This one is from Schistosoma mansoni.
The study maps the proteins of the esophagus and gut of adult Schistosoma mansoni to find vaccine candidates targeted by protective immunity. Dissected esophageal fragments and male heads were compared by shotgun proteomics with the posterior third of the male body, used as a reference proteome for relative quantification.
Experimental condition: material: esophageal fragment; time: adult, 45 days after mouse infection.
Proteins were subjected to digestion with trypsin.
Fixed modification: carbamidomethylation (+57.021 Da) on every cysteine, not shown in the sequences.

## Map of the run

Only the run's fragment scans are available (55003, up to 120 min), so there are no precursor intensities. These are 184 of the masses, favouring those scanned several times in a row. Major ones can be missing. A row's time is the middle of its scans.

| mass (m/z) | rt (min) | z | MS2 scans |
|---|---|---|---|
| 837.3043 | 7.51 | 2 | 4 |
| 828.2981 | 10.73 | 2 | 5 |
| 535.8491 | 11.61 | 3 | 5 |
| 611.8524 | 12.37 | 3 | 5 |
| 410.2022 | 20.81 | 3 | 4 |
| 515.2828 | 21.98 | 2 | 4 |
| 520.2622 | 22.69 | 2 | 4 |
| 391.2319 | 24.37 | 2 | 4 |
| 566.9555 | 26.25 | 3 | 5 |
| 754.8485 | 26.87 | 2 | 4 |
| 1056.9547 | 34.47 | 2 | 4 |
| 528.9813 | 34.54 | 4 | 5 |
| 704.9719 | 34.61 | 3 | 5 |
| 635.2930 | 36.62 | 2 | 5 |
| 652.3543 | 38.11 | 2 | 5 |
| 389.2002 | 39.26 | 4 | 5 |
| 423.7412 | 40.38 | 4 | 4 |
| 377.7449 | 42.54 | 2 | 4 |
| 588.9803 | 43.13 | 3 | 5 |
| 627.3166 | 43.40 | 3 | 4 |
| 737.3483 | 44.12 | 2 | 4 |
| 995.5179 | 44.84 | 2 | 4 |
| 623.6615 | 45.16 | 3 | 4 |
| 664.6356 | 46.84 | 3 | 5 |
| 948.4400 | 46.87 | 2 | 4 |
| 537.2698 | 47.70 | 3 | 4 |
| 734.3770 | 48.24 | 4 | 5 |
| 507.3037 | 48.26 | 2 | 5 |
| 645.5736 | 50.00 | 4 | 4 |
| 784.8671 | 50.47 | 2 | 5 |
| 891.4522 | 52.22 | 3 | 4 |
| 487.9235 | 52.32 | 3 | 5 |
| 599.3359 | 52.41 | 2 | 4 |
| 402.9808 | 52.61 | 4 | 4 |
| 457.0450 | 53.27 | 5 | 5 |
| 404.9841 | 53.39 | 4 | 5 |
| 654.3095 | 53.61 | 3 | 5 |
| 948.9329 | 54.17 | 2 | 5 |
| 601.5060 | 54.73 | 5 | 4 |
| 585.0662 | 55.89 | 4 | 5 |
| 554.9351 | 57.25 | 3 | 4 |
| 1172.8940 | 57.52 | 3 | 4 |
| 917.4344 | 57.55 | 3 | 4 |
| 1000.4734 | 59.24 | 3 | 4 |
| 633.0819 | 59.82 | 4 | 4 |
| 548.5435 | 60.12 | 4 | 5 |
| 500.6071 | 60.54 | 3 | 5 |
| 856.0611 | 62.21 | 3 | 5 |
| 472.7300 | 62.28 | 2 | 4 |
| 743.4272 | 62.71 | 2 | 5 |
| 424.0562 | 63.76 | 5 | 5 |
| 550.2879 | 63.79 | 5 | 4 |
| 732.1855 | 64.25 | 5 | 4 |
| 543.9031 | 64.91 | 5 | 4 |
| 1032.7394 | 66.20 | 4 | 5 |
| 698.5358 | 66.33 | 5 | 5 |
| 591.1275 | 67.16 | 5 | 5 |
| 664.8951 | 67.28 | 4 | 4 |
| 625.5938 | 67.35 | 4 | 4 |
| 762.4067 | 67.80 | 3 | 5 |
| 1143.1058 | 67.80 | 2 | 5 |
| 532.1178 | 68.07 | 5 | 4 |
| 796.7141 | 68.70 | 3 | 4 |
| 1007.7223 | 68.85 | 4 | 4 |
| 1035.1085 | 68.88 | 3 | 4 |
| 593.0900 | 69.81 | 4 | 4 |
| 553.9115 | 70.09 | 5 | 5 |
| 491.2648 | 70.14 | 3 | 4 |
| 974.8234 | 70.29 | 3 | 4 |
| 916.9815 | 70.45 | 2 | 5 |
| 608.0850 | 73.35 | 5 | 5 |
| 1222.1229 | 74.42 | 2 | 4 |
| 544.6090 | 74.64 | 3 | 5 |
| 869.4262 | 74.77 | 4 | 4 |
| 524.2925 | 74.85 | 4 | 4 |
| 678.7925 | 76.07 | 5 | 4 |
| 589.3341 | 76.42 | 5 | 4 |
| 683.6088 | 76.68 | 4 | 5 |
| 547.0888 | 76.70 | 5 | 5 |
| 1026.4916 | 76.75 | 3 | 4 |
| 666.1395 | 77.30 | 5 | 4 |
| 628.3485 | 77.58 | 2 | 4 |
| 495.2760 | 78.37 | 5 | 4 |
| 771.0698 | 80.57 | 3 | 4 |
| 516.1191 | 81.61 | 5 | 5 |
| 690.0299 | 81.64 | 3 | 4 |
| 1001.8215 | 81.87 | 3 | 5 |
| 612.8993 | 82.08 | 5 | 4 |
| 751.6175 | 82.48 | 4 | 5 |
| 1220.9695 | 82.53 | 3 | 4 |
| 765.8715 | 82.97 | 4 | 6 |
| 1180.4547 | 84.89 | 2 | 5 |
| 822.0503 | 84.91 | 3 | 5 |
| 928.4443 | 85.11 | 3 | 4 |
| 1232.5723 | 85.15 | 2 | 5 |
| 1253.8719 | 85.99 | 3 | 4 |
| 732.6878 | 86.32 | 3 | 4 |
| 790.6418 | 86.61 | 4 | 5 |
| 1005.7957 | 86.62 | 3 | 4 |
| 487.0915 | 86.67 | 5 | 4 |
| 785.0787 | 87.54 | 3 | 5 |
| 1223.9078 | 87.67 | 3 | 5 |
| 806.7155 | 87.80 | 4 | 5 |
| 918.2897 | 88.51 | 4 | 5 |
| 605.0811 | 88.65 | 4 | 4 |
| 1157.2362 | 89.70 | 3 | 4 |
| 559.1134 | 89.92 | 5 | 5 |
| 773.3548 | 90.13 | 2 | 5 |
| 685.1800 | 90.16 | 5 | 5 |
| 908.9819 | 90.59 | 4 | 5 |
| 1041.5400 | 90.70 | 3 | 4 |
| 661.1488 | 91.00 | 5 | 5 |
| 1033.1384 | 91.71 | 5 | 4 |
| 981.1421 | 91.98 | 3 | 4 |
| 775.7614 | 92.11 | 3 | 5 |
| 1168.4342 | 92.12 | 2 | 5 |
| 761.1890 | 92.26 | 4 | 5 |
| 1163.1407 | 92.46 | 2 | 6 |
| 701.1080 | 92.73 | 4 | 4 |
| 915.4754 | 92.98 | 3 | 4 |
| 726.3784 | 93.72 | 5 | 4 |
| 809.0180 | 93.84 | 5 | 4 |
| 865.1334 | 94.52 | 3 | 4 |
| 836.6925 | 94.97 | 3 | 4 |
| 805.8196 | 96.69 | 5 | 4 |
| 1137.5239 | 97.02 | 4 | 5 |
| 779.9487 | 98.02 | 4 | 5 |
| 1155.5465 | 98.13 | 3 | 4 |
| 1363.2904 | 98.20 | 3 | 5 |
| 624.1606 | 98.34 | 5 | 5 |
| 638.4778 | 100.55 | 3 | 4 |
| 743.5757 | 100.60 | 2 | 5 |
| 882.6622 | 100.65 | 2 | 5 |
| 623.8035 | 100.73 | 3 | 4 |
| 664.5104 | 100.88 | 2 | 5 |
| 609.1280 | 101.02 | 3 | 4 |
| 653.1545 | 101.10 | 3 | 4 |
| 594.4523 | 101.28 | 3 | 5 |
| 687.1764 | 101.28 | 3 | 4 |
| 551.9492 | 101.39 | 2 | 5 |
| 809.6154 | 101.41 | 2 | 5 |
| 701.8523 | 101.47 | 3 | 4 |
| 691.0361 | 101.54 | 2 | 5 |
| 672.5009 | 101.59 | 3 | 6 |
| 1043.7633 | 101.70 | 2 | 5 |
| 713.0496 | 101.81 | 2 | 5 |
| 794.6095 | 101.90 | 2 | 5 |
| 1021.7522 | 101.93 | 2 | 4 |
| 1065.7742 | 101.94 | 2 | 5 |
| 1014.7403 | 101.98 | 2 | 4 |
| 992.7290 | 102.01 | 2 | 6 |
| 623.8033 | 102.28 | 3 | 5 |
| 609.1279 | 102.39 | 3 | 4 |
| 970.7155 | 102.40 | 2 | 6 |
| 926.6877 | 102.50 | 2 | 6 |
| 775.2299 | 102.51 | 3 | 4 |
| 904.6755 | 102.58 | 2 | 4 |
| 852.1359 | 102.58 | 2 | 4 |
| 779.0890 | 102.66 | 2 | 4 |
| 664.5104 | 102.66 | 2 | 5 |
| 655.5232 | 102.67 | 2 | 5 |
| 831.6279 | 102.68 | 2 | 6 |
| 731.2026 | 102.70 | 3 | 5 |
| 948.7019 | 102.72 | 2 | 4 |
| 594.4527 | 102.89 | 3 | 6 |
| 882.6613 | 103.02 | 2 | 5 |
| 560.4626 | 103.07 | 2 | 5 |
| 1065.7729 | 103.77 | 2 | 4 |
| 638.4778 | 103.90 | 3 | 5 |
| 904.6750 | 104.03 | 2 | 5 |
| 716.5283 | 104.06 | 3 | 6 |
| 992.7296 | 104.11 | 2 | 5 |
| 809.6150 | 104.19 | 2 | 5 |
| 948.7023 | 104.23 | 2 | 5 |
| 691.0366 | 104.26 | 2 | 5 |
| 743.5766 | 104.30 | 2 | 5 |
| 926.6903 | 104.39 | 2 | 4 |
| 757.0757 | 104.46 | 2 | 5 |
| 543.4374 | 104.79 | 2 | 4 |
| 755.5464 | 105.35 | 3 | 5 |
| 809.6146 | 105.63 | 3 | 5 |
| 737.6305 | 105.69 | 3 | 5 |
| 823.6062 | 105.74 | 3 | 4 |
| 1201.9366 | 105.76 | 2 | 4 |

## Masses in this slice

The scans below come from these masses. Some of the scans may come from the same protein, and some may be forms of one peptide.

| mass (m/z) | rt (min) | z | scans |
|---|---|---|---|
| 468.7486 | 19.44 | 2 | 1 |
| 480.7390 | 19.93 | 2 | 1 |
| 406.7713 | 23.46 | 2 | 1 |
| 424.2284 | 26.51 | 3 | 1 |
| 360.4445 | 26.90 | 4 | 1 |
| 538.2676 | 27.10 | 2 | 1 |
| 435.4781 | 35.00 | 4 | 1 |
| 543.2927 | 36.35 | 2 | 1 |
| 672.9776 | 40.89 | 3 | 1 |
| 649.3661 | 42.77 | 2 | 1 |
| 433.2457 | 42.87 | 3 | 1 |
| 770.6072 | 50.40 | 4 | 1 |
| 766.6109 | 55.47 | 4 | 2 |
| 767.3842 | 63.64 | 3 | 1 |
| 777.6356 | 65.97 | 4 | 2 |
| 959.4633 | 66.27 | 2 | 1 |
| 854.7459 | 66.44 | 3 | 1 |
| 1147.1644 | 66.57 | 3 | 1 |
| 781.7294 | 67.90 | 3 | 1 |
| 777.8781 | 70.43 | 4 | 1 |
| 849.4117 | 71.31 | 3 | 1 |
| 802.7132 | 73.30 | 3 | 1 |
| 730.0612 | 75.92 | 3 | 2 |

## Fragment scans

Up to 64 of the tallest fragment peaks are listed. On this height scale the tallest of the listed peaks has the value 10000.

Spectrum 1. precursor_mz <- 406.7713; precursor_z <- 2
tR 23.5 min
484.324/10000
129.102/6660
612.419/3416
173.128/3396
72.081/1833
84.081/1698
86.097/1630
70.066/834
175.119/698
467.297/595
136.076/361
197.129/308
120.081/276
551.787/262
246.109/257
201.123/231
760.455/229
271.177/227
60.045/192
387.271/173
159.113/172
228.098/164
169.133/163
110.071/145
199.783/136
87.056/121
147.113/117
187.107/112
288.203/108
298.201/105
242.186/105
Leading candidate: SIKPVIR
Chance of being right: 99%
From: dihydropyrimidinase (G4VES1)
Ions assigned:
a(1): 60.045
immonium P: 70.066
immonium V: 72.081
immonium K-17: 84.081
immonium L/I: 86.097
int(PV-28): 169.133
a(2): 173.128
y(1): 175.119
int(PV): 197.129
b(2): 201.123
int(IK): 242.186
y(2)-17: 271.177
y(2): 288.203
y(5)-17^2+: 298.201
y(3): 387.271
y(4)-17: 467.297
y(4): 484.324
y(5): 612.419

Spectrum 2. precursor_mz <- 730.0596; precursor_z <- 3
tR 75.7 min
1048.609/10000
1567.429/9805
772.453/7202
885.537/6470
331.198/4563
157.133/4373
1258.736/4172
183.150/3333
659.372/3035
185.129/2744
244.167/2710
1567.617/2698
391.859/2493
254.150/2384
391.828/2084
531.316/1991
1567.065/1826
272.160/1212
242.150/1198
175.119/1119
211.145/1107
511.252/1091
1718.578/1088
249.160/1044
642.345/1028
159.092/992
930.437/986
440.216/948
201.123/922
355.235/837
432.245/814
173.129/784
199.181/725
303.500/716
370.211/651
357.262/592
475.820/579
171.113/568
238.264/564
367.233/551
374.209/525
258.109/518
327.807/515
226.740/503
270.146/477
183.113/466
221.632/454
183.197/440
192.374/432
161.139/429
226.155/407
Leading candidate: AISLADAAGCPLYILQVTSPK
Chance of being right: 99%
From: dihydropyrimidinase (G4VES1)
Ions assigned:
a(2): 157.133
int(IS-28): 173.129
int(IS-18): 183.113
int(PL-28): 183.150
b(2): 185.129
int(IS): 201.123
int(PL): 211.145
y(2)-18: 226.155
int(LQ): 242.150
y(2): 244.167
b(3)-18: 254.150
int(ADA): 258.109
b(3): 272.160
y(3): 331.198
int(ILQ): 355.235
b(4)-18: 367.233
int(PLY): 374.209
y(4): 432.245
y(5): 531.316
b(7): 642.345
y(6): 659.372
y(7): 772.453
y(8): 885.537
b(10): 930.437
y(9): 1048.609
y(11): 1258.736

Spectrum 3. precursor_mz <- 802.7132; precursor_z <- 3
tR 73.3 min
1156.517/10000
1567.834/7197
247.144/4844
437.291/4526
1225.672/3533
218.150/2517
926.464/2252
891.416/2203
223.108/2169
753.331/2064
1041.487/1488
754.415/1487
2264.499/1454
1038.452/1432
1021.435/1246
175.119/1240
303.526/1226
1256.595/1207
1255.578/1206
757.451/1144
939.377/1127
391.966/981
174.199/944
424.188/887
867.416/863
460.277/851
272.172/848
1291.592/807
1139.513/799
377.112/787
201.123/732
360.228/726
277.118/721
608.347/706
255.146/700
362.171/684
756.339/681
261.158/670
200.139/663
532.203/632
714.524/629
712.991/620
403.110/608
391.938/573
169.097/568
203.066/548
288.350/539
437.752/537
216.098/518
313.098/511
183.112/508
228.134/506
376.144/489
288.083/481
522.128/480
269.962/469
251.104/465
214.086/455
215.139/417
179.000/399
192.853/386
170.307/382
Leading candidate: VFLSNTNDM(+15.99)LVDDGDFFEIAK
Chance of being right: 99%
From: dihydropyrimidinase (G4VES1)
Ions assigned:
y(2)-18: 200.139
y(2)-17: 201.123
y(2): 218.150
b(2): 247.144
int(DDG): 288.083
b(3): 360.228
int(NDM(+15.99)): 377.112
int(DDGD): 403.110
int(FFE): 424.188
y(4): 460.277
y(6): 754.415
b(8): 891.416
y(8): 926.464
b(9)-17: 1021.435
b(9): 1038.452
y(9): 1041.487
y(10): 1156.517
y(11): 1255.578

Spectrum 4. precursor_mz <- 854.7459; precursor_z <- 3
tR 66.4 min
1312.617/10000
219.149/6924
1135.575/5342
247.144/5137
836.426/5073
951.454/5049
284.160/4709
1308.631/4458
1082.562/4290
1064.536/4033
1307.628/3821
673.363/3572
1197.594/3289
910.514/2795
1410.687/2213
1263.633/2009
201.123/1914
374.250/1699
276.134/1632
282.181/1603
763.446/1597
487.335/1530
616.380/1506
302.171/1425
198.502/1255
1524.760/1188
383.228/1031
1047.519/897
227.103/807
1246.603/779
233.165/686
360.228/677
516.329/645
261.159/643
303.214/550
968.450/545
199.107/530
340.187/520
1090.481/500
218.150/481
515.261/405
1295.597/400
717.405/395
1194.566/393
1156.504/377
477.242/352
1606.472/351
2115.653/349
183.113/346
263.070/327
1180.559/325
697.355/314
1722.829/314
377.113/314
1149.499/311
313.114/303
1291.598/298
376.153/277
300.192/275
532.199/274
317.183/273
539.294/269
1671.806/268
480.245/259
Compared with scan 3, this peptide measures about 156.10 Da heavier. Recurring here: scan 3's b(2) and b(3). Moved by the same mass: that scan's y(2) to 374.250 (y(3) here), y(4) to 616.380 (y(5) here), y(6) to 910.514 (y(7) here), y(8) to 1082.562 (y(9) here), y(9) to 1197.594 (y(10) here).
Leading candidate: VFLSNTNDM(+15.99)LVDDGDFFEIAKR
Chance of being right: 99%
From: dihydropyrimidinase (G4VES1)
Ions assigned:
int(LS-18): 183.113
int(LS): 201.123
a(2): 219.149
int(FL-28): 233.165
b(2): 247.144
int(FL): 261.159
int(DM(+15.99)): 263.070
y(2): 303.214
b(3): 360.228
y(3): 374.250
int(DM(+15.99)L): 376.153
int(NDM(+15.99)): 377.113
y(4): 487.335
y(5): 616.380
y(6): 763.446
y(7): 910.514
y(9): 1082.562
y(10)-17: 1180.559
b(21)^2+: 1194.566
y(10): 1197.594
y(11)-17: 1295.597
y(11): 1312.617
y(13): 1524.760
y(14): 1671.806
y(15)-64: 1722.829

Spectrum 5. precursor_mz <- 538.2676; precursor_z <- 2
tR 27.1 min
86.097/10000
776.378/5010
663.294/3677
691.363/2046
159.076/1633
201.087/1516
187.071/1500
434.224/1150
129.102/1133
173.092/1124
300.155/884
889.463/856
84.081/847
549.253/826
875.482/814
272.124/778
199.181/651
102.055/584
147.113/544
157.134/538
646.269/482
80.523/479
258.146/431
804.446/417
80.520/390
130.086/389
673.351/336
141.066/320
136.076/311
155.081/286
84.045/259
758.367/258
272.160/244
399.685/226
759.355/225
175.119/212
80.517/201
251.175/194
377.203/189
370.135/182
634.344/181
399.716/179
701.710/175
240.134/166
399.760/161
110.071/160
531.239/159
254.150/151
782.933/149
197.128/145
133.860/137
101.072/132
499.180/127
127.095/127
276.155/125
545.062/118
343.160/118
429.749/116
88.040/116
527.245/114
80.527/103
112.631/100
Leading candidate: DAIINN(+0.98)GTEK
Chance of being right: 98%
From: dihydropyrimidinase (G4VES1)
Ions assigned:
immonium E-18: 84.045
immonium K-17: 84.081
immonium L/I: 86.097
a(1): 88.040
immonium E: 102.055
y(1)-18: 129.102
y(1)-17: 130.086
y(1): 147.113
a(2): 159.076
b(2): 187.071
y(2)-18: 258.146
a(3): 272.160
y(2): 276.155
b(3): 300.155
int(INN(+0.98)): 343.160
y(3): 377.203
y(4): 434.224
y(5)-18: 531.239
y(5): 549.253
y(6)-17: 646.269
y(6): 663.294
y(7)-18: 758.367
y(7)-17: 759.355
y(7): 776.378
y(8): 889.463

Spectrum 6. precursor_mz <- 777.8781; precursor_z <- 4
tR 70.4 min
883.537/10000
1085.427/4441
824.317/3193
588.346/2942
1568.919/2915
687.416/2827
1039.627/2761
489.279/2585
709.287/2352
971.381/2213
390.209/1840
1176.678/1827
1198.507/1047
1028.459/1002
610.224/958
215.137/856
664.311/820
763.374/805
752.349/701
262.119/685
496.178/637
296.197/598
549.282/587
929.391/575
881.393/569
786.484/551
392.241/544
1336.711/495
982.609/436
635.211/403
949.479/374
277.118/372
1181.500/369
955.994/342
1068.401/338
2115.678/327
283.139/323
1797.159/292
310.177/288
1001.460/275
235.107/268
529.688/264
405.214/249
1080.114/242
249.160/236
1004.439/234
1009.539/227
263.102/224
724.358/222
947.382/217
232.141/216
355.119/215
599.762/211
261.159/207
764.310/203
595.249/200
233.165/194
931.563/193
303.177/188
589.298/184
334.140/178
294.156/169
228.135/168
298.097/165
Leading candidate: N(+0.98)NHENVDFNIFEGLQCHGVPVVVVSAGR
Chance of being right: 55%
Competing matches: NN(+0.98)HENVDFNIFEGLQCHGVPVVVVSAGR - 35%
Too few site-determining ions to place the modification firmly.
From: dihydropyrimidinase (G4VES1)
Ions assigned (top candidate):
int(NI): 228.135
y(2): 232.141
int(IF-28): 233.165
int(DF-28): 235.107
int(IF): 261.159
int(FN): 262.119
int(DF): 263.102
int(FE): 277.118
int(HGV): 294.156
int(VPV): 296.197
int(CH): 298.097
y(3): 303.177
int(FEG): 334.140
int(CHG): 355.119
y(4): 390.209
y(5): 489.279
b(4): 496.178
y(6): 588.346
b(10)^2+: 599.762
b(5): 610.224
y(7): 687.416
b(6): 709.287
y(8): 786.484
b(7): 824.317
y(9): 883.537
y(18)^2+: 955.994
b(8): 971.381
y(10): 982.609
y(11): 1039.627
b(9)-17: 1068.401
b(9): 1085.427
y(12): 1176.678
b(10): 1198.507
y(13): 1336.711

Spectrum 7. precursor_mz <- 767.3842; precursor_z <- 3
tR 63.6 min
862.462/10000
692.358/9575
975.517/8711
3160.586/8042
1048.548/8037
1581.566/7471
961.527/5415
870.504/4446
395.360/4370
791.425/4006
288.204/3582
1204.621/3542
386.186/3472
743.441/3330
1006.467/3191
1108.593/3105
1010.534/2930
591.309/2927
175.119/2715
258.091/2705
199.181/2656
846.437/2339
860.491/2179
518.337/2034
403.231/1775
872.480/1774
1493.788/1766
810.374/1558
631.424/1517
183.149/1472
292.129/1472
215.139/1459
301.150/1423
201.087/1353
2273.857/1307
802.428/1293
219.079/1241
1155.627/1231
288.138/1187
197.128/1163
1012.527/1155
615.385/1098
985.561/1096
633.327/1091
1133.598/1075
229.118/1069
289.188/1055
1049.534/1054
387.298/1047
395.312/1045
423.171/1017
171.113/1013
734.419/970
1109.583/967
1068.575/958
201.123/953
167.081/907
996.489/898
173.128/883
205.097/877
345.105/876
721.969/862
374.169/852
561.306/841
Leading candidate: GVMSGFIDPCKFVAVTSTNAAK
Chance of being right: 90%
From: dihydropyrimidinase (G4VES1)
Ions assigned:
y(2)-17: 201.123
b(3): 288.138
y(3): 289.188
int(SGF): 292.129
int(STNA): 374.169
int(PCK): 386.186
y(4): 403.231
int(MSGF): 423.171
y(6): 591.309
y(7): 692.358
y(8): 791.425
y(9): 862.462
y(10): 961.527
b(19)^2+: 1006.467
y(11): 1108.593
y(14): 1493.788
Probably mixed in: AEISM(+15.99)LEGAVLDIR (2+), giving y(1) 175.119, b(2) 201.087, y(2) 288.204, y(5) 615.385, y(7) 743.441, y(8) 872.480, y(9) 985.561

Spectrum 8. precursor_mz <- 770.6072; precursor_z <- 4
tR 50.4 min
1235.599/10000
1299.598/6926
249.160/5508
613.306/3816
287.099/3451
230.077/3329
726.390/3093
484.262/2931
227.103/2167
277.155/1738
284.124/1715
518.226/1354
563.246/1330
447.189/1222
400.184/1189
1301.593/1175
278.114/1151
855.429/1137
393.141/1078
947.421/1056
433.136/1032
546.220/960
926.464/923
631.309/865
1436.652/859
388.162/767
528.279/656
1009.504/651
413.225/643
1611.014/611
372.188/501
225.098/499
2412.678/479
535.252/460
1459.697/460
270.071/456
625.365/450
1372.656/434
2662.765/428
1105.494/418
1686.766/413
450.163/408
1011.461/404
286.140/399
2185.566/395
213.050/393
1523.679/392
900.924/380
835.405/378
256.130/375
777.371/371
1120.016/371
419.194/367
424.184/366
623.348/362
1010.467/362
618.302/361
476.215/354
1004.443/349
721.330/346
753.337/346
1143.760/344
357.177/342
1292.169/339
Leading candidate: IYNDGITGPEGYLYSHPEM(+15.99)AEIEATHR
Chance of being right: 99%
From: dihydropyrimidinase (G4VES1)
Ions assigned:
int(SH): 225.098
int(PE): 227.103
int(ND): 230.077
a(2): 249.160
int(TGP): 256.130
b(2): 277.155
int(YN): 278.114
int(GPE): 284.124
int(DGI): 286.140
int(NDG): 287.099
int(YSH): 388.162
int(YND): 393.141
int(NDGI): 400.184
y(3): 413.225
int(PEGY): 447.189
int(YNDG): 450.163
y(4): 484.262
a(5): 535.252
b(5)-17: 546.220
b(5): 563.246
y(5): 613.306
y(6): 726.390
y(13)-18^2+: 753.337
b(7): 777.371
y(7): 855.429
y(8): 926.464
y(9)-64: 1009.504
y(17)^2+: 1010.467
y(11)-64: 1235.599
y(11): 1299.598
y(12)-64: 1372.656
y(12): 1436.652
y(13)-64: 1459.697
y(13): 1523.679
y(14): 1686.766

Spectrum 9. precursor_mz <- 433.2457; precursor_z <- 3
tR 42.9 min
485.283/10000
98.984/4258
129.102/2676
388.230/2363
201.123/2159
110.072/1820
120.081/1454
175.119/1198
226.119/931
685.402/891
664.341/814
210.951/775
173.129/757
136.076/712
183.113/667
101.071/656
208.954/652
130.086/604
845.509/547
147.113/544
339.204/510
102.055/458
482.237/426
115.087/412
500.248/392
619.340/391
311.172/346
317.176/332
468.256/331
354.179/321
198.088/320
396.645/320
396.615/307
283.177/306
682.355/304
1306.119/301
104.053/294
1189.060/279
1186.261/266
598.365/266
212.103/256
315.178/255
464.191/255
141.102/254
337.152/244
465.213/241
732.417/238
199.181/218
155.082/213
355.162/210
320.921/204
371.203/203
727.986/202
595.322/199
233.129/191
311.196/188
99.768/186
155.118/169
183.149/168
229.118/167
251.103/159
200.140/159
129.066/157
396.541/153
Leading candidate: QVGSQLSIPGGVR
Chance of being right: 99%
From: dihydropyrimidinase (G4VES1)
Ions assigned:
a(1): 101.071
y(1): 175.119
a(2): 200.140
int(PGG): 212.103
int(PGGV): 311.172
b(4)-18: 354.179
b(4)-17: 355.162
y(4)-17: 371.203
y(4): 388.230
y(5)-17: 468.256
b(5)-18: 482.237
y(5): 485.283
b(5): 500.248
b(6)-18: 595.322
y(6): 598.365
b(7)-18: 682.355
y(7): 685.402

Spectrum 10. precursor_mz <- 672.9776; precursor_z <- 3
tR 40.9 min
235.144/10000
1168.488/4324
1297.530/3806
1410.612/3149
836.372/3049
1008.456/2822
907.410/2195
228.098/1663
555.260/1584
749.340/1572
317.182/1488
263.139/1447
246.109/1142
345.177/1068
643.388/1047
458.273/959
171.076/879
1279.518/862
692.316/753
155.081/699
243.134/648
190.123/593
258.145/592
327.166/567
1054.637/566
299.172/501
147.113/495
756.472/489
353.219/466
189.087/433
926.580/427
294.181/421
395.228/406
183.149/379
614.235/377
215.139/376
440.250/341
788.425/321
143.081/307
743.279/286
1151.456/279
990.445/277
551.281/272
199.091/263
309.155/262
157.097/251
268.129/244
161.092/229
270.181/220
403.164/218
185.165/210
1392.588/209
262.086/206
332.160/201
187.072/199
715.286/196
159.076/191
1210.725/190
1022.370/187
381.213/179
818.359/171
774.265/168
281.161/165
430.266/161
Leading candidate: YVSTGVLECTASGHCTFK
Chance of being right: 99%
From: dihydropyrimidinase (G4VES1)
Ions assigned:
y(1): 147.113
int(GV): 157.097
int(TG): 159.076
int(ST-28): 161.092
int(ST-18): 171.076
int(ST): 189.087
int(LE-28): 215.139
int(STG-18): 228.098
a(2): 235.144
int(LE): 243.134
int(STG): 246.109
int(TGV): 258.145
int(CT): 262.086
b(2): 263.139
int(GVL): 270.181
y(2): 294.181
b(3)-18: 332.160
int(VSTG): 345.177
y(3): 395.228
int(LEC): 403.164
y(4): 555.260
y(5): 692.316
y(6): 749.340
y(7)-18: 818.359
y(7): 836.372
y(8): 907.410
y(9)-18: 990.445
y(9): 1008.456
y(10)-17: 1151.456
y(10): 1168.488
y(11)-18: 1279.518
y(11): 1297.530
y(12): 1410.612

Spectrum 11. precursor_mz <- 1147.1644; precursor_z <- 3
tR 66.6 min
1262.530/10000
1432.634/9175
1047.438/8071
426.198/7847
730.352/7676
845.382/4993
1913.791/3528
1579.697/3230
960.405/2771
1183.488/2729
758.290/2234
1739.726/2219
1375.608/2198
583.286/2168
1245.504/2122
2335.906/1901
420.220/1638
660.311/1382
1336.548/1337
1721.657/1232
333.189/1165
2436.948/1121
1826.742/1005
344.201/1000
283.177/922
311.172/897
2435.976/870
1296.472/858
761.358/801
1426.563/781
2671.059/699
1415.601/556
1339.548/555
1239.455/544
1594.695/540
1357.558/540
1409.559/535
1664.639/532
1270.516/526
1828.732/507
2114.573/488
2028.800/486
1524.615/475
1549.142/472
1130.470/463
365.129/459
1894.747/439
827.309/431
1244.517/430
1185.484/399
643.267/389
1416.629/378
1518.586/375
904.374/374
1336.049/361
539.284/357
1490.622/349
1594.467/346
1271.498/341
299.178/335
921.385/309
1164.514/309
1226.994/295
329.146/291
Leading candidate: MVIPGGVDPHTCFDSSCFGLNTSDDFYSGTR
Chance of being right: 99%
From: dihydropyrimidinase (G4VES1)
Ions assigned:
int(PGGV): 311.172
int(GGVD): 329.146
y(3): 333.189
b(3): 344.201
int(CFG): 365.129
y(4): 420.220
int(PGGVD): 426.198
y(5): 583.286
int(PHTCF): 643.267
y(6): 730.352
int(PHTCFD): 758.290
y(7): 845.382
y(8): 960.405
y(9): 1047.438
y(10)-18: 1130.470
y(11)-18: 1244.517
y(11)-17: 1245.504
y(11): 1262.530
y(23)^2+: 1336.049
y(12): 1375.608
y(13)-17: 1415.601
y(13): 1432.634
y(14): 1579.697
y(15): 1739.726
y(16): 1826.742
y(17): 1913.791
y(18): 2028.800
y(20): 2335.906
y(21): 2436.948
y(23): 2671.059

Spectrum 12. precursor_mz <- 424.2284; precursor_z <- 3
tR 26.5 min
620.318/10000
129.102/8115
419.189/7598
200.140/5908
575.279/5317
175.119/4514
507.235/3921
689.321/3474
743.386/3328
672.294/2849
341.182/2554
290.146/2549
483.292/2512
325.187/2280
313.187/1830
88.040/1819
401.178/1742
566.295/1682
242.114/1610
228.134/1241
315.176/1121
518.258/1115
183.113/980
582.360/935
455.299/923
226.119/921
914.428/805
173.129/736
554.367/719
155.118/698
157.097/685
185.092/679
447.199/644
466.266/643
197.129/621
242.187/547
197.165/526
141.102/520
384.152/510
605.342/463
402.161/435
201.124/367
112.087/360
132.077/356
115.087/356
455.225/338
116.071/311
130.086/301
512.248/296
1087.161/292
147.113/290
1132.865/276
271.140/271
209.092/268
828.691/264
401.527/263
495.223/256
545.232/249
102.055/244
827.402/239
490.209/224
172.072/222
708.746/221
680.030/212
Leading candidate: KIPSGVNGVEDR
Chance of being right: 99%
From: dihydropyrimidinase (G4VES1)
Ions assigned:
immonium D: 88.040
immonium E: 102.055
immonium R-17: 112.087
y(1): 175.119
int(PSG): 242.114
b(2): 242.187
int(GVN): 271.140
y(2): 290.146
int(PSGV): 341.182
y(3)-18: 401.178
y(3)-17: 402.161
y(3): 419.189
int(PSGVN): 455.225
a(5): 455.299
b(5)-17: 466.266
b(5): 483.292
int(PSGVNG): 512.248
y(4): 518.258
a(6): 554.367
y(5): 575.279
b(6): 582.360
y(6)-17: 672.294
y(6): 689.321
y(8)-18: 827.402
y(9)-18: 914.428

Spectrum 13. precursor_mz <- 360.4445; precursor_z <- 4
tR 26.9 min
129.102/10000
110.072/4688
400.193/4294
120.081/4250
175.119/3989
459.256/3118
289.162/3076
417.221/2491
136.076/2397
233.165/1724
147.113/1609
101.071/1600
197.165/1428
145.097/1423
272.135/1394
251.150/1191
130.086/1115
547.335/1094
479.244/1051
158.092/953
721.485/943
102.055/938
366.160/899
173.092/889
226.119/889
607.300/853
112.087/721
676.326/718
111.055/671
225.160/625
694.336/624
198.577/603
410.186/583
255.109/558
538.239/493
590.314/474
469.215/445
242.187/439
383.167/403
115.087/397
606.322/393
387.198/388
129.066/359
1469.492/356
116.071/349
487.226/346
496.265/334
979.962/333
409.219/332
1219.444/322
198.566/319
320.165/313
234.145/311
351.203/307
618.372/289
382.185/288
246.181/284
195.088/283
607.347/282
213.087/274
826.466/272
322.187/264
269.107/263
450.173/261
Leading candidate: KLPMHLQSSQNR
Chance of being right: 90%
From: dihydropyrimidinase (G4VES1)
Ions assigned:
immonium Q: 101.071
immonium H: 110.072
immonium R-17: 112.087
y(1)-17: 158.092
y(1): 175.119
b(2)-17: 225.160
b(2): 242.187
y(2)-17: 272.135
y(2): 289.162
int(PMH): 366.160
y(3)-17: 400.193
y(3): 417.221
b(8)-18^2+: 459.256
int(LPMH): 479.244
y(4)-17: 487.226
b(5)-17: 590.314
int(PMHLQ): 607.300
int(PMHLQS): 694.336

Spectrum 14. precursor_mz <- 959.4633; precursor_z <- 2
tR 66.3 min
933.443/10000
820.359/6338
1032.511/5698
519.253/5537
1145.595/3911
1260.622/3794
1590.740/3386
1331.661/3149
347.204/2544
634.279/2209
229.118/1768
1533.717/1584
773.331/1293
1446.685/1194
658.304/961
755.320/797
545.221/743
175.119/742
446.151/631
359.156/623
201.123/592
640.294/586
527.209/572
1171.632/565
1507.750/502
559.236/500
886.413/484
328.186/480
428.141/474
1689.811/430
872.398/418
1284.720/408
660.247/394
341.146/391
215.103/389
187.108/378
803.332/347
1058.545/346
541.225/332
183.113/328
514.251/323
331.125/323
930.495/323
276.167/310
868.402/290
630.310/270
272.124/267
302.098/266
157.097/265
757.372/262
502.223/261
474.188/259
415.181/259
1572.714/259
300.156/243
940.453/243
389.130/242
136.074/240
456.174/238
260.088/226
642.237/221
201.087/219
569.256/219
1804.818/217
Leading candidate: IDVGSDADLVIWDGDATR
Chance of being right: 99%
From: dihydropyrimidinase (G4VES1)
Ions assigned:
int(VG): 157.097
y(1): 175.119
int(DV-28): 187.108
a(2): 201.123
int(DV): 215.103
b(2): 229.118
int(GSD): 260.088
int(DVG): 272.124
y(2): 276.167
int(ADL): 300.156
int(DAD): 302.098
b(3): 328.186
int(GSDA): 331.125
y(3): 347.204
int(DVGS): 359.156
int(SDAD): 389.130
int(DADL): 415.181
y(5)-17: 502.223
y(5): 519.253
b(6)-18: 569.256
a(7): 630.310
y(6): 634.279
b(7)-18: 640.294
b(7): 658.304
b(8)-18: 755.320
b(8): 773.331
y(7)-17: 803.332
y(7): 820.359
b(9)-18: 868.402
b(9): 886.413
y(8): 933.443
y(9): 1032.511
y(10): 1145.595
y(11): 1260.622
y(12): 1331.661
y(13): 1446.685
y(14): 1533.717
y(15): 1590.740
y(16): 1689.811

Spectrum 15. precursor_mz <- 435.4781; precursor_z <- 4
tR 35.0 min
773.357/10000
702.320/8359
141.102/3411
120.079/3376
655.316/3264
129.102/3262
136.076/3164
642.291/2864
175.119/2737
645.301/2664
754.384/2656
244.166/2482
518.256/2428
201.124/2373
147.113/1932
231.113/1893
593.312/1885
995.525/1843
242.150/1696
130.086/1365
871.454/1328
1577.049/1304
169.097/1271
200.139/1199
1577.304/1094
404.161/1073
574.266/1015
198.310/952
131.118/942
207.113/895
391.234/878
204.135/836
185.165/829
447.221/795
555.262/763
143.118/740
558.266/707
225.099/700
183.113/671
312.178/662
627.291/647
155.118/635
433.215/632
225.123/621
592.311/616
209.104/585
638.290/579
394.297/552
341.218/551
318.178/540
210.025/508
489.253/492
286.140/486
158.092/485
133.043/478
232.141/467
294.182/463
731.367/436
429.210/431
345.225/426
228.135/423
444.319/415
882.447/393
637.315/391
Leading candidate: CKDLGAVLQVHAENGK
Chance of being right: 99%
From: dihydropyrimidinase (G4VES1)
Ions assigned:
y(1)-18: 129.102
y(1)-17: 130.086
a(1): 133.043
y(1): 147.113
y(2): 204.135
int(GAV): 228.135
int(LGA): 242.150
int(DLG): 286.140
y(3): 318.178
int(VLQ): 341.218
b(3): 404.161
y(4)-18: 429.210
y(8)-17^2+: 433.215
y(4): 447.221
y(5): 518.256
b(5): 574.266
b(6)-18: 627.291
y(6)-17: 638.290
b(6): 645.301
y(6): 655.316
y(7): 754.384
y(8): 882.447
y(9): 995.525

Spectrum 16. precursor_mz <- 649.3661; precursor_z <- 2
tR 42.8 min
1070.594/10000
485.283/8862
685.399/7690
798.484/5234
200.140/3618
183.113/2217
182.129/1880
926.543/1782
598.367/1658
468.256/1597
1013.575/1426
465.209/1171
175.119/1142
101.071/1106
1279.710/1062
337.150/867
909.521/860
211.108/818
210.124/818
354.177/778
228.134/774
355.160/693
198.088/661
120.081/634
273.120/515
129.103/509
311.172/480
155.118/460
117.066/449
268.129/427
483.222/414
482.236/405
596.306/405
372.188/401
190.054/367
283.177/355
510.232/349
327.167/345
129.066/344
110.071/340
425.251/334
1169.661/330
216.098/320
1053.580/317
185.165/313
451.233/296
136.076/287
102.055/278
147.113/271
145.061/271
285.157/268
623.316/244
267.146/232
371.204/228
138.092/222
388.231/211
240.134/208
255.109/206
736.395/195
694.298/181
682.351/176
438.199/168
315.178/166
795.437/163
Same neutral mass as scan 9, at another charge and at about the same time. Recurring here: scan 9's y(1), y(4), y(5), y(6) and y(7).
Leading candidate: QVGSQLSIPGGVR
Chance of being right: 99%
From: dihydropyrimidinase (G4VES1)
Ions assigned:
a(1): 101.071
int(GS-28): 117.066
int(GS): 145.061
y(1): 175.119
int(SQ-18): 198.088
a(2): 200.140
b(2)-18: 210.124
b(2)-17: 211.108
int(SQ): 216.098
b(2): 228.134
int(GSQ-18): 255.109
b(3)-18: 267.146
b(3)-17: 268.129
int(GSQ): 273.120
b(3): 285.157
int(PGGV): 311.172
b(4)-18: 354.177
b(4)-17: 355.160
y(4)-17: 371.204
b(4): 372.188
y(4): 388.231
y(5)-17: 468.256
b(5)-18: 482.236
b(5)-17: 483.222
y(5): 485.283
b(6)-17: 596.306
y(6): 598.367
b(7)-18: 682.351
y(7): 685.399
b(8)-18: 795.437
y(8): 798.484
y(9)-17: 909.521
y(9): 926.543
y(10): 1013.575
y(11): 1070.594
y(12): 1169.661

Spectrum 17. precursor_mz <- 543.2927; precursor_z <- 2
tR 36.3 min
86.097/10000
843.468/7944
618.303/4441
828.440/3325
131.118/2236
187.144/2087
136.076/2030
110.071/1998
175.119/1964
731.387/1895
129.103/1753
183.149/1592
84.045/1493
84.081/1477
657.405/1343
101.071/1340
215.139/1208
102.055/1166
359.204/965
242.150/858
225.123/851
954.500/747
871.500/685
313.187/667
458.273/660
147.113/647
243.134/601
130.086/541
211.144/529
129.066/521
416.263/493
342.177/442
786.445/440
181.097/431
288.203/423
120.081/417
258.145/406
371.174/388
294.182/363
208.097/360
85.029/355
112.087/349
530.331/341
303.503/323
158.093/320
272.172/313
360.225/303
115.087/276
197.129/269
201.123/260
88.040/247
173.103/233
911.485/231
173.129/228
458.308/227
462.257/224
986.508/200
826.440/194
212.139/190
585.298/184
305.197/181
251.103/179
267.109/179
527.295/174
Leading candidate: VGTPICVPSR
Chance of being right: 99%
From: Eukaryotic translation initiation factor 5B (A0A5K4FB40)
Ions assigned:
immonium L/I: 86.097
immonium R-17: 112.087
a(2): 129.103
y(1)-17: 158.093
y(1): 175.119
b(3): 258.145
y(3)-17: 342.177
y(3): 359.204
int(PIC): 371.174
y(4): 458.273
y(5): 618.303
y(6): 731.387
y(7): 828.440
y(8)-18: 911.485
y(9): 986.508
Probably mixed in: LQGELQQLR (2+), giving b(2) 242.150, y(2) 288.203, y(3) 416.263, y(5) 657.405, y(6) 786.445, y(7) 843.468

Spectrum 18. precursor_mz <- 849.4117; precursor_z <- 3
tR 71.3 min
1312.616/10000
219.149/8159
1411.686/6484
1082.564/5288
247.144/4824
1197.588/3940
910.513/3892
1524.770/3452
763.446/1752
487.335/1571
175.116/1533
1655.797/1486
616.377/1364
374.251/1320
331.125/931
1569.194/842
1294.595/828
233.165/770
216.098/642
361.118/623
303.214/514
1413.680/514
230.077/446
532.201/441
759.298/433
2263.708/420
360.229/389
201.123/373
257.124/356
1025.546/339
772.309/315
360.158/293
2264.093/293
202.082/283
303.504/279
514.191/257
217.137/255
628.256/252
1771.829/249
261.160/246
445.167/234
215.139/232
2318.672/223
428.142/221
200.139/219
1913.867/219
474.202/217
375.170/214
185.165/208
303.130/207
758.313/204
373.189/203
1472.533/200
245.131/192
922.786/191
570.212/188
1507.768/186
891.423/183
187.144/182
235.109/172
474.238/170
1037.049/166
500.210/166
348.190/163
Compared with scan 4, the neutral mass is about 16.00 Da lighter. The peaks in common include scan 4's y(4), y(5), y(6), y(7), y(9), y(10), y(11) and y(13). Moved by the same mass: that scan's y(14) to 1655.797.
Leading candidate: VFLSNTNDMLVDDGDFFEIAKR
Chance of being right: 99%
From: dihydropyrimidinase (G4VES1)
Ions assigned:
y(1): 175.116
int(AK): 200.139
int(LS): 201.123
int(SN): 202.082
int(NT): 216.098
int(ML-28): 217.137
a(2): 219.149
int(ND): 230.077
int(FL-28): 233.165
int(ML): 245.131
b(2): 247.144
int(FL): 261.160
int(SNT): 303.130
y(2): 303.214
int(TND): 331.125
int(FLS): 348.190
int(DML): 360.158
b(3): 360.229
int(NDM): 361.118
y(3): 374.251
int(NTND): 445.167
int(NDML): 474.202
y(4): 487.335
y(5): 616.377
y(6): 763.446
b(8): 891.423
y(7): 910.513
y(8): 1025.546
y(9): 1082.564
y(10): 1197.588
y(11)-18: 1294.595
y(11): 1312.616
y(12): 1411.686
y(13): 1524.770
y(14): 1655.797

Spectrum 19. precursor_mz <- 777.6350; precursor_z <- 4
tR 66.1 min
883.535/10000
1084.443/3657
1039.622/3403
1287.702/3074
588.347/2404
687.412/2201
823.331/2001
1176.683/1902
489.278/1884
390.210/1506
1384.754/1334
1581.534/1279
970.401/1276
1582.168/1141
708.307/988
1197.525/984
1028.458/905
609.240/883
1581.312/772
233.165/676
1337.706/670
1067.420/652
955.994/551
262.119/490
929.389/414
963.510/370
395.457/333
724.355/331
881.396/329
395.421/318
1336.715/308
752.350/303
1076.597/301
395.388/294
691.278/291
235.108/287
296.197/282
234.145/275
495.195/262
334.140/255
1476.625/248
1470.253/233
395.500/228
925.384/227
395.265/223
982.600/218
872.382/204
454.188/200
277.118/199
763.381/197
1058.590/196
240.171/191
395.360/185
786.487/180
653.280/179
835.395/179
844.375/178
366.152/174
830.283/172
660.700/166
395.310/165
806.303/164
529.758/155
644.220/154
Leading candidate: NNHENVDFNIFEGLQCHGVPVVVVSAGR
Chance of being right: 99%
From: dihydropyrimidinase (G4VES1)
Ions assigned:
int(FN): 262.119
int(FE): 277.118
int(VPV): 296.197
int(FEG): 334.140
b(3): 366.152
y(4): 390.210
int(VPVV): 395.265
int(CHGV): 454.188
y(5): 489.278
b(4): 495.195
y(6): 588.347
b(5): 609.240
y(7): 687.412
b(6)-17: 691.278
b(6): 708.307
y(8): 786.487
b(7)-17: 806.303
b(7): 823.331
y(9): 883.535
y(18)^2+: 955.994
b(8): 970.401
y(10): 982.600
y(11): 1039.622
b(9)-17: 1067.420
b(9): 1084.443
y(12): 1176.683
b(10): 1197.525
y(13): 1336.715

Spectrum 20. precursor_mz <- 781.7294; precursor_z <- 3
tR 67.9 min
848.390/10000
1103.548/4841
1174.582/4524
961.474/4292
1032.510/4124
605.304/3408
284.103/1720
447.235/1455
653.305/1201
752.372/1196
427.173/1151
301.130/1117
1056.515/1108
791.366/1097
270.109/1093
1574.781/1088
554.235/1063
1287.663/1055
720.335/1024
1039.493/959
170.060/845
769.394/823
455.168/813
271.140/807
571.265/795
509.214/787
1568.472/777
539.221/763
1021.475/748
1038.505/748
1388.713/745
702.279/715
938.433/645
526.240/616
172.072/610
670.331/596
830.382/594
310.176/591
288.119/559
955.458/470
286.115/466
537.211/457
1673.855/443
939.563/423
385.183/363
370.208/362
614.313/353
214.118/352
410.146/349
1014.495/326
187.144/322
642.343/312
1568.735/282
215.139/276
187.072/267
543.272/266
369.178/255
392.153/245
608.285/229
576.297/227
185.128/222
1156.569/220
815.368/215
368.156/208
Leading candidate: WNGNVVVGETLAAALGADGTHYK
Chance of being right: 99%
From: dihydropyrimidinase (G4VES1)
Ions assigned:
int(NG): 172.072
int(LA): 185.128
int(GE): 187.072
int(TL-28): 187.144
int(NV): 214.118
int(TL): 215.139
int(GET-18): 270.109
int(GNV): 271.140
b(2)-17: 284.103
int(NGN): 286.115
int(GET): 288.119
b(2): 301.130
y(2): 310.176
int(GNVV): 370.208
int(NGNV): 385.183
y(3): 447.235
b(4)-17: 455.168
y(11)-18^2+: 543.272
b(5)-17: 554.235
b(5): 571.265
y(5): 605.304
b(6)-17: 653.305
b(6): 670.331
y(6): 720.335
b(7)-17: 752.372
b(7): 769.394
y(7): 791.366
y(8)-18: 830.382
y(8): 848.390
b(9)-17: 938.433
b(9): 955.458
y(9): 961.474
y(10)-18: 1014.495
y(10): 1032.510
b(10)-18: 1038.505
b(10)-17: 1039.493
b(10): 1056.515
y(11): 1103.548
y(12)-18: 1156.569
y(12): 1174.582
y(13): 1287.663
y(14): 1388.713
y(16): 1574.781
y(17): 1673.855

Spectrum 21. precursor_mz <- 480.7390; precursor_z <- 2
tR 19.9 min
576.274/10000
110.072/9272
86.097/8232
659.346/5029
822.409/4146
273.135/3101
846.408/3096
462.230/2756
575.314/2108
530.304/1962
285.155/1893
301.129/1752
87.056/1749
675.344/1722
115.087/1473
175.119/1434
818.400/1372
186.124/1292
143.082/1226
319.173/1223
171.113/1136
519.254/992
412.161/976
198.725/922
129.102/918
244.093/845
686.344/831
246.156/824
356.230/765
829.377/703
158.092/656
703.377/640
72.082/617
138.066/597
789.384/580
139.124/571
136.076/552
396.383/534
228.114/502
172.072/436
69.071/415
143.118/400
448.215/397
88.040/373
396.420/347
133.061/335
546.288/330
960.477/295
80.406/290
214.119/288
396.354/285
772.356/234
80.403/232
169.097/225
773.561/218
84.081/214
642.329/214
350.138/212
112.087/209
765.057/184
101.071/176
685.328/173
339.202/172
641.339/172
Leading candidate: AADQISEAR
Chance of being right: 95%
From: dihydropyrimidinase (G4VES1)
Ions assigned:
immonium L/I: 86.097
immonium D: 88.040
immonium Q: 101.071
immonium R-17: 112.087
a(2): 115.087
b(2): 143.082
y(1)-17: 158.092
y(1): 175.119
y(2): 246.156
y(4): 462.230
y(5): 575.314
y(6)-17: 686.344
y(6): 703.377
y(7): 818.400
parent: 960.477

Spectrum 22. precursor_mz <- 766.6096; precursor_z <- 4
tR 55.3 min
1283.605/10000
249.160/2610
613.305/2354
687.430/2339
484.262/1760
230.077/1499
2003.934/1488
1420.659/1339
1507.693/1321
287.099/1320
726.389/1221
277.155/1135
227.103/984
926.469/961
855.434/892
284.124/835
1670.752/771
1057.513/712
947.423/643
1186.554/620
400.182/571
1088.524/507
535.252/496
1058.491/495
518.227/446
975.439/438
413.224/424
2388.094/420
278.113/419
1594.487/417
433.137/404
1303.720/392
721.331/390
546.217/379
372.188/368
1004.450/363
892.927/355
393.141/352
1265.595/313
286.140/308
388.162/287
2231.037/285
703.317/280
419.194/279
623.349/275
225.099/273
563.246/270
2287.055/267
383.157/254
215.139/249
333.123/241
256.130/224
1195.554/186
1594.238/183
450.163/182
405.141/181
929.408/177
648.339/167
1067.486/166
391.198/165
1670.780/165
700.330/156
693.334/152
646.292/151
Compared with scan 8, this peptide measures about 15.99 Da lighter. Recurring here: scan 8's b(2), b(5), y(3), y(4), y(5), y(6), y(7) and y(8). Shifted by that mass: that scan's y(11) to 1283.605, y(12) to 1420.659, y(13) to 1507.693, y(14) to 1670.752.
Leading candidate: IYNDGITGPEGYLYSHPEMAEIEATHR
Chance of being right: 99%
From: dihydropyrimidinase (G4VES1)
Ions assigned:
int(IT): 215.139
int(SH): 225.099
int(PE): 227.103
int(ND): 230.077
a(2): 249.160
int(TGP): 256.130
b(2): 277.155
int(YN): 278.113
int(GPE): 284.124
int(DGI): 286.140
int(NDG): 287.099
int(YSH): 388.162
b(3): 391.198
int(YND): 393.141
int(NDGI): 400.182
y(3): 413.224
int(YNDG): 450.163
y(4): 484.262
a(5): 535.252
b(5)-17: 546.217
b(5): 563.246
y(5): 613.305
y(6): 726.389
y(7): 855.434
y(8): 926.469
y(9): 1057.513
y(10): 1186.554
y(11)-18: 1265.595
y(11): 1283.605
y(12): 1420.659
y(13): 1507.693
y(14): 1670.752
y(17): 2003.934
y(20): 2287.055
y(21): 2388.094

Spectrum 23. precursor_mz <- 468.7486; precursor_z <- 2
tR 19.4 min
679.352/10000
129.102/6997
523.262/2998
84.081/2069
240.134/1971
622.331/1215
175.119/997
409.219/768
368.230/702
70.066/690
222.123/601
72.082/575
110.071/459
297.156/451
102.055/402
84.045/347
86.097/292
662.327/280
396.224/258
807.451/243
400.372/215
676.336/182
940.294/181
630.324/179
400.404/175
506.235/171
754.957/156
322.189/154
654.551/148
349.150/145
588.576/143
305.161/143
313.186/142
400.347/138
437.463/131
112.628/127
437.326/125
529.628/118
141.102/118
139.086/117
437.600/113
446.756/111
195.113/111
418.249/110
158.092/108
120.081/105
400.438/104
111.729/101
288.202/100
Leading candidate: EKGVNSFR
Chance of being right: 99%
From: dihydropyrimidinase (G4VES1)
Ions assigned:
immonium V: 72.082
immonium E-18: 84.045
immonium K-17: 84.081
a(1): 102.055
immonium F: 120.081
y(1)-17: 158.092
y(1): 175.119
b(2)-18: 240.134
b(3)-18: 297.156
y(2)-17: 305.161
y(2): 322.189
int(NSF): 349.150
b(4)-18: 396.224
y(3): 409.219
y(4)-17: 506.235
y(4): 523.262
y(5): 622.331
y(6)-17: 662.327
y(6): 679.352
y(7): 807.451

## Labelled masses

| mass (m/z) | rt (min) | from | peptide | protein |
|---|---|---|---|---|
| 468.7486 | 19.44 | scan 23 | EKGVNSFR | dihydropyrimidinase (G4VES1) |
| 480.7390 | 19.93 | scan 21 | AADQISEAR | dihydropyrimidinase (G4VES1) |
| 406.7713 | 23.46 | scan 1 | SIKPVIR | dihydropyrimidinase (G4VES1) |
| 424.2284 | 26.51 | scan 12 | KIPSGVNGVEDR | dihydropyrimidinase (G4VES1) |
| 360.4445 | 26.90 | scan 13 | KLPMHLQSSQNR | dihydropyrimidinase (G4VES1) |
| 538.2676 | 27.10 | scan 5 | DAIINN(+0.98)GTEK | dihydropyrimidinase (G4VES1) |
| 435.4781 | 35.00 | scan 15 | CKDLGAVLQVHAENGK | dihydropyrimidinase (G4VES1) |
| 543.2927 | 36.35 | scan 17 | VGTPICVPSR | Eukaryotic translation initiation factor 5B (A0A5K4FB40) |
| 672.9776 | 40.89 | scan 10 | YVSTGVLECTASGHCTFK | dihydropyrimidinase (G4VES1) |
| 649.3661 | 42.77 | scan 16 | QVGSQLSIPGGVR | dihydropyrimidinase (G4VES1) |
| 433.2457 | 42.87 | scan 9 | QVGSQLSIPGGVR | dihydropyrimidinase (G4VES1) |
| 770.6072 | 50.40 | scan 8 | IYNDGITGPEGYLYSHPEM(+15.99)AEIEATHR | dihydropyrimidinase (G4VES1) |
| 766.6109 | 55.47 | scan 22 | IYNDGITGPEGYLYSHPEMAEIEATHR | dihydropyrimidinase (G4VES1) |
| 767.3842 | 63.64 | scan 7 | GVMSGFIDPCKFVAVTSTNAAK | dihydropyrimidinase (G4VES1) |
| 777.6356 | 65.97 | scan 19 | NNHENVDFNIFEGLQCHGVPVVVVSAGR | dihydropyrimidinase (G4VES1) |
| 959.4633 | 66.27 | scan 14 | IDVGSDADLVIWDGDATR | dihydropyrimidinase (G4VES1) |
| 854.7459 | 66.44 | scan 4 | VFLSNTNDM(+15.99)LVDDGDFFEIAKR | dihydropyrimidinase (G4VES1) |
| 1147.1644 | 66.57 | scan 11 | MVIPGGVDPHTCFDSSCFGLNTSDDFYSGTR | dihydropyrimidinase (G4VES1) |
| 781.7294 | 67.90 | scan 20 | WNGNVVVGETLAAALGADGTHYK | dihydropyrimidinase (G4VES1) |
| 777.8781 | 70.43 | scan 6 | N(+0.98)NHENVDFNIFEGLQCHGVPVVVVSAGR (site uncertain) | dihydropyrimidinase (G4VES1) |
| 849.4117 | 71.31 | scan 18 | VFLSNTNDMLVDDGDFFEIAKR | dihydropyrimidinase (G4VES1) |
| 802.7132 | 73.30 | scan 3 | VFLSNTNDM(+15.99)LVDDGDFFEIAK | dihydropyrimidinase (G4VES1) |
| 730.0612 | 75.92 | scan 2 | AISLADAAGCPLYILQVTSPK | dihydropyrimidinase (G4VES1) |

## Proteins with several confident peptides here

- Scans 1, 2, 3, 4, 5, 6, 7, 8, 9, 10, 11, 12, 13, 14, 15, 16, 18, 19, 20, 21, 22 and 23: 18 peptides of dihydropyrimidinase (G4VES1). These scans cover residues 12-23, 51-63, 71-101, 164-209, 218-297, 326-343, 356-367, 375-396, 407-424, 430-457, 496-502 and 519-528 of its 587 residues.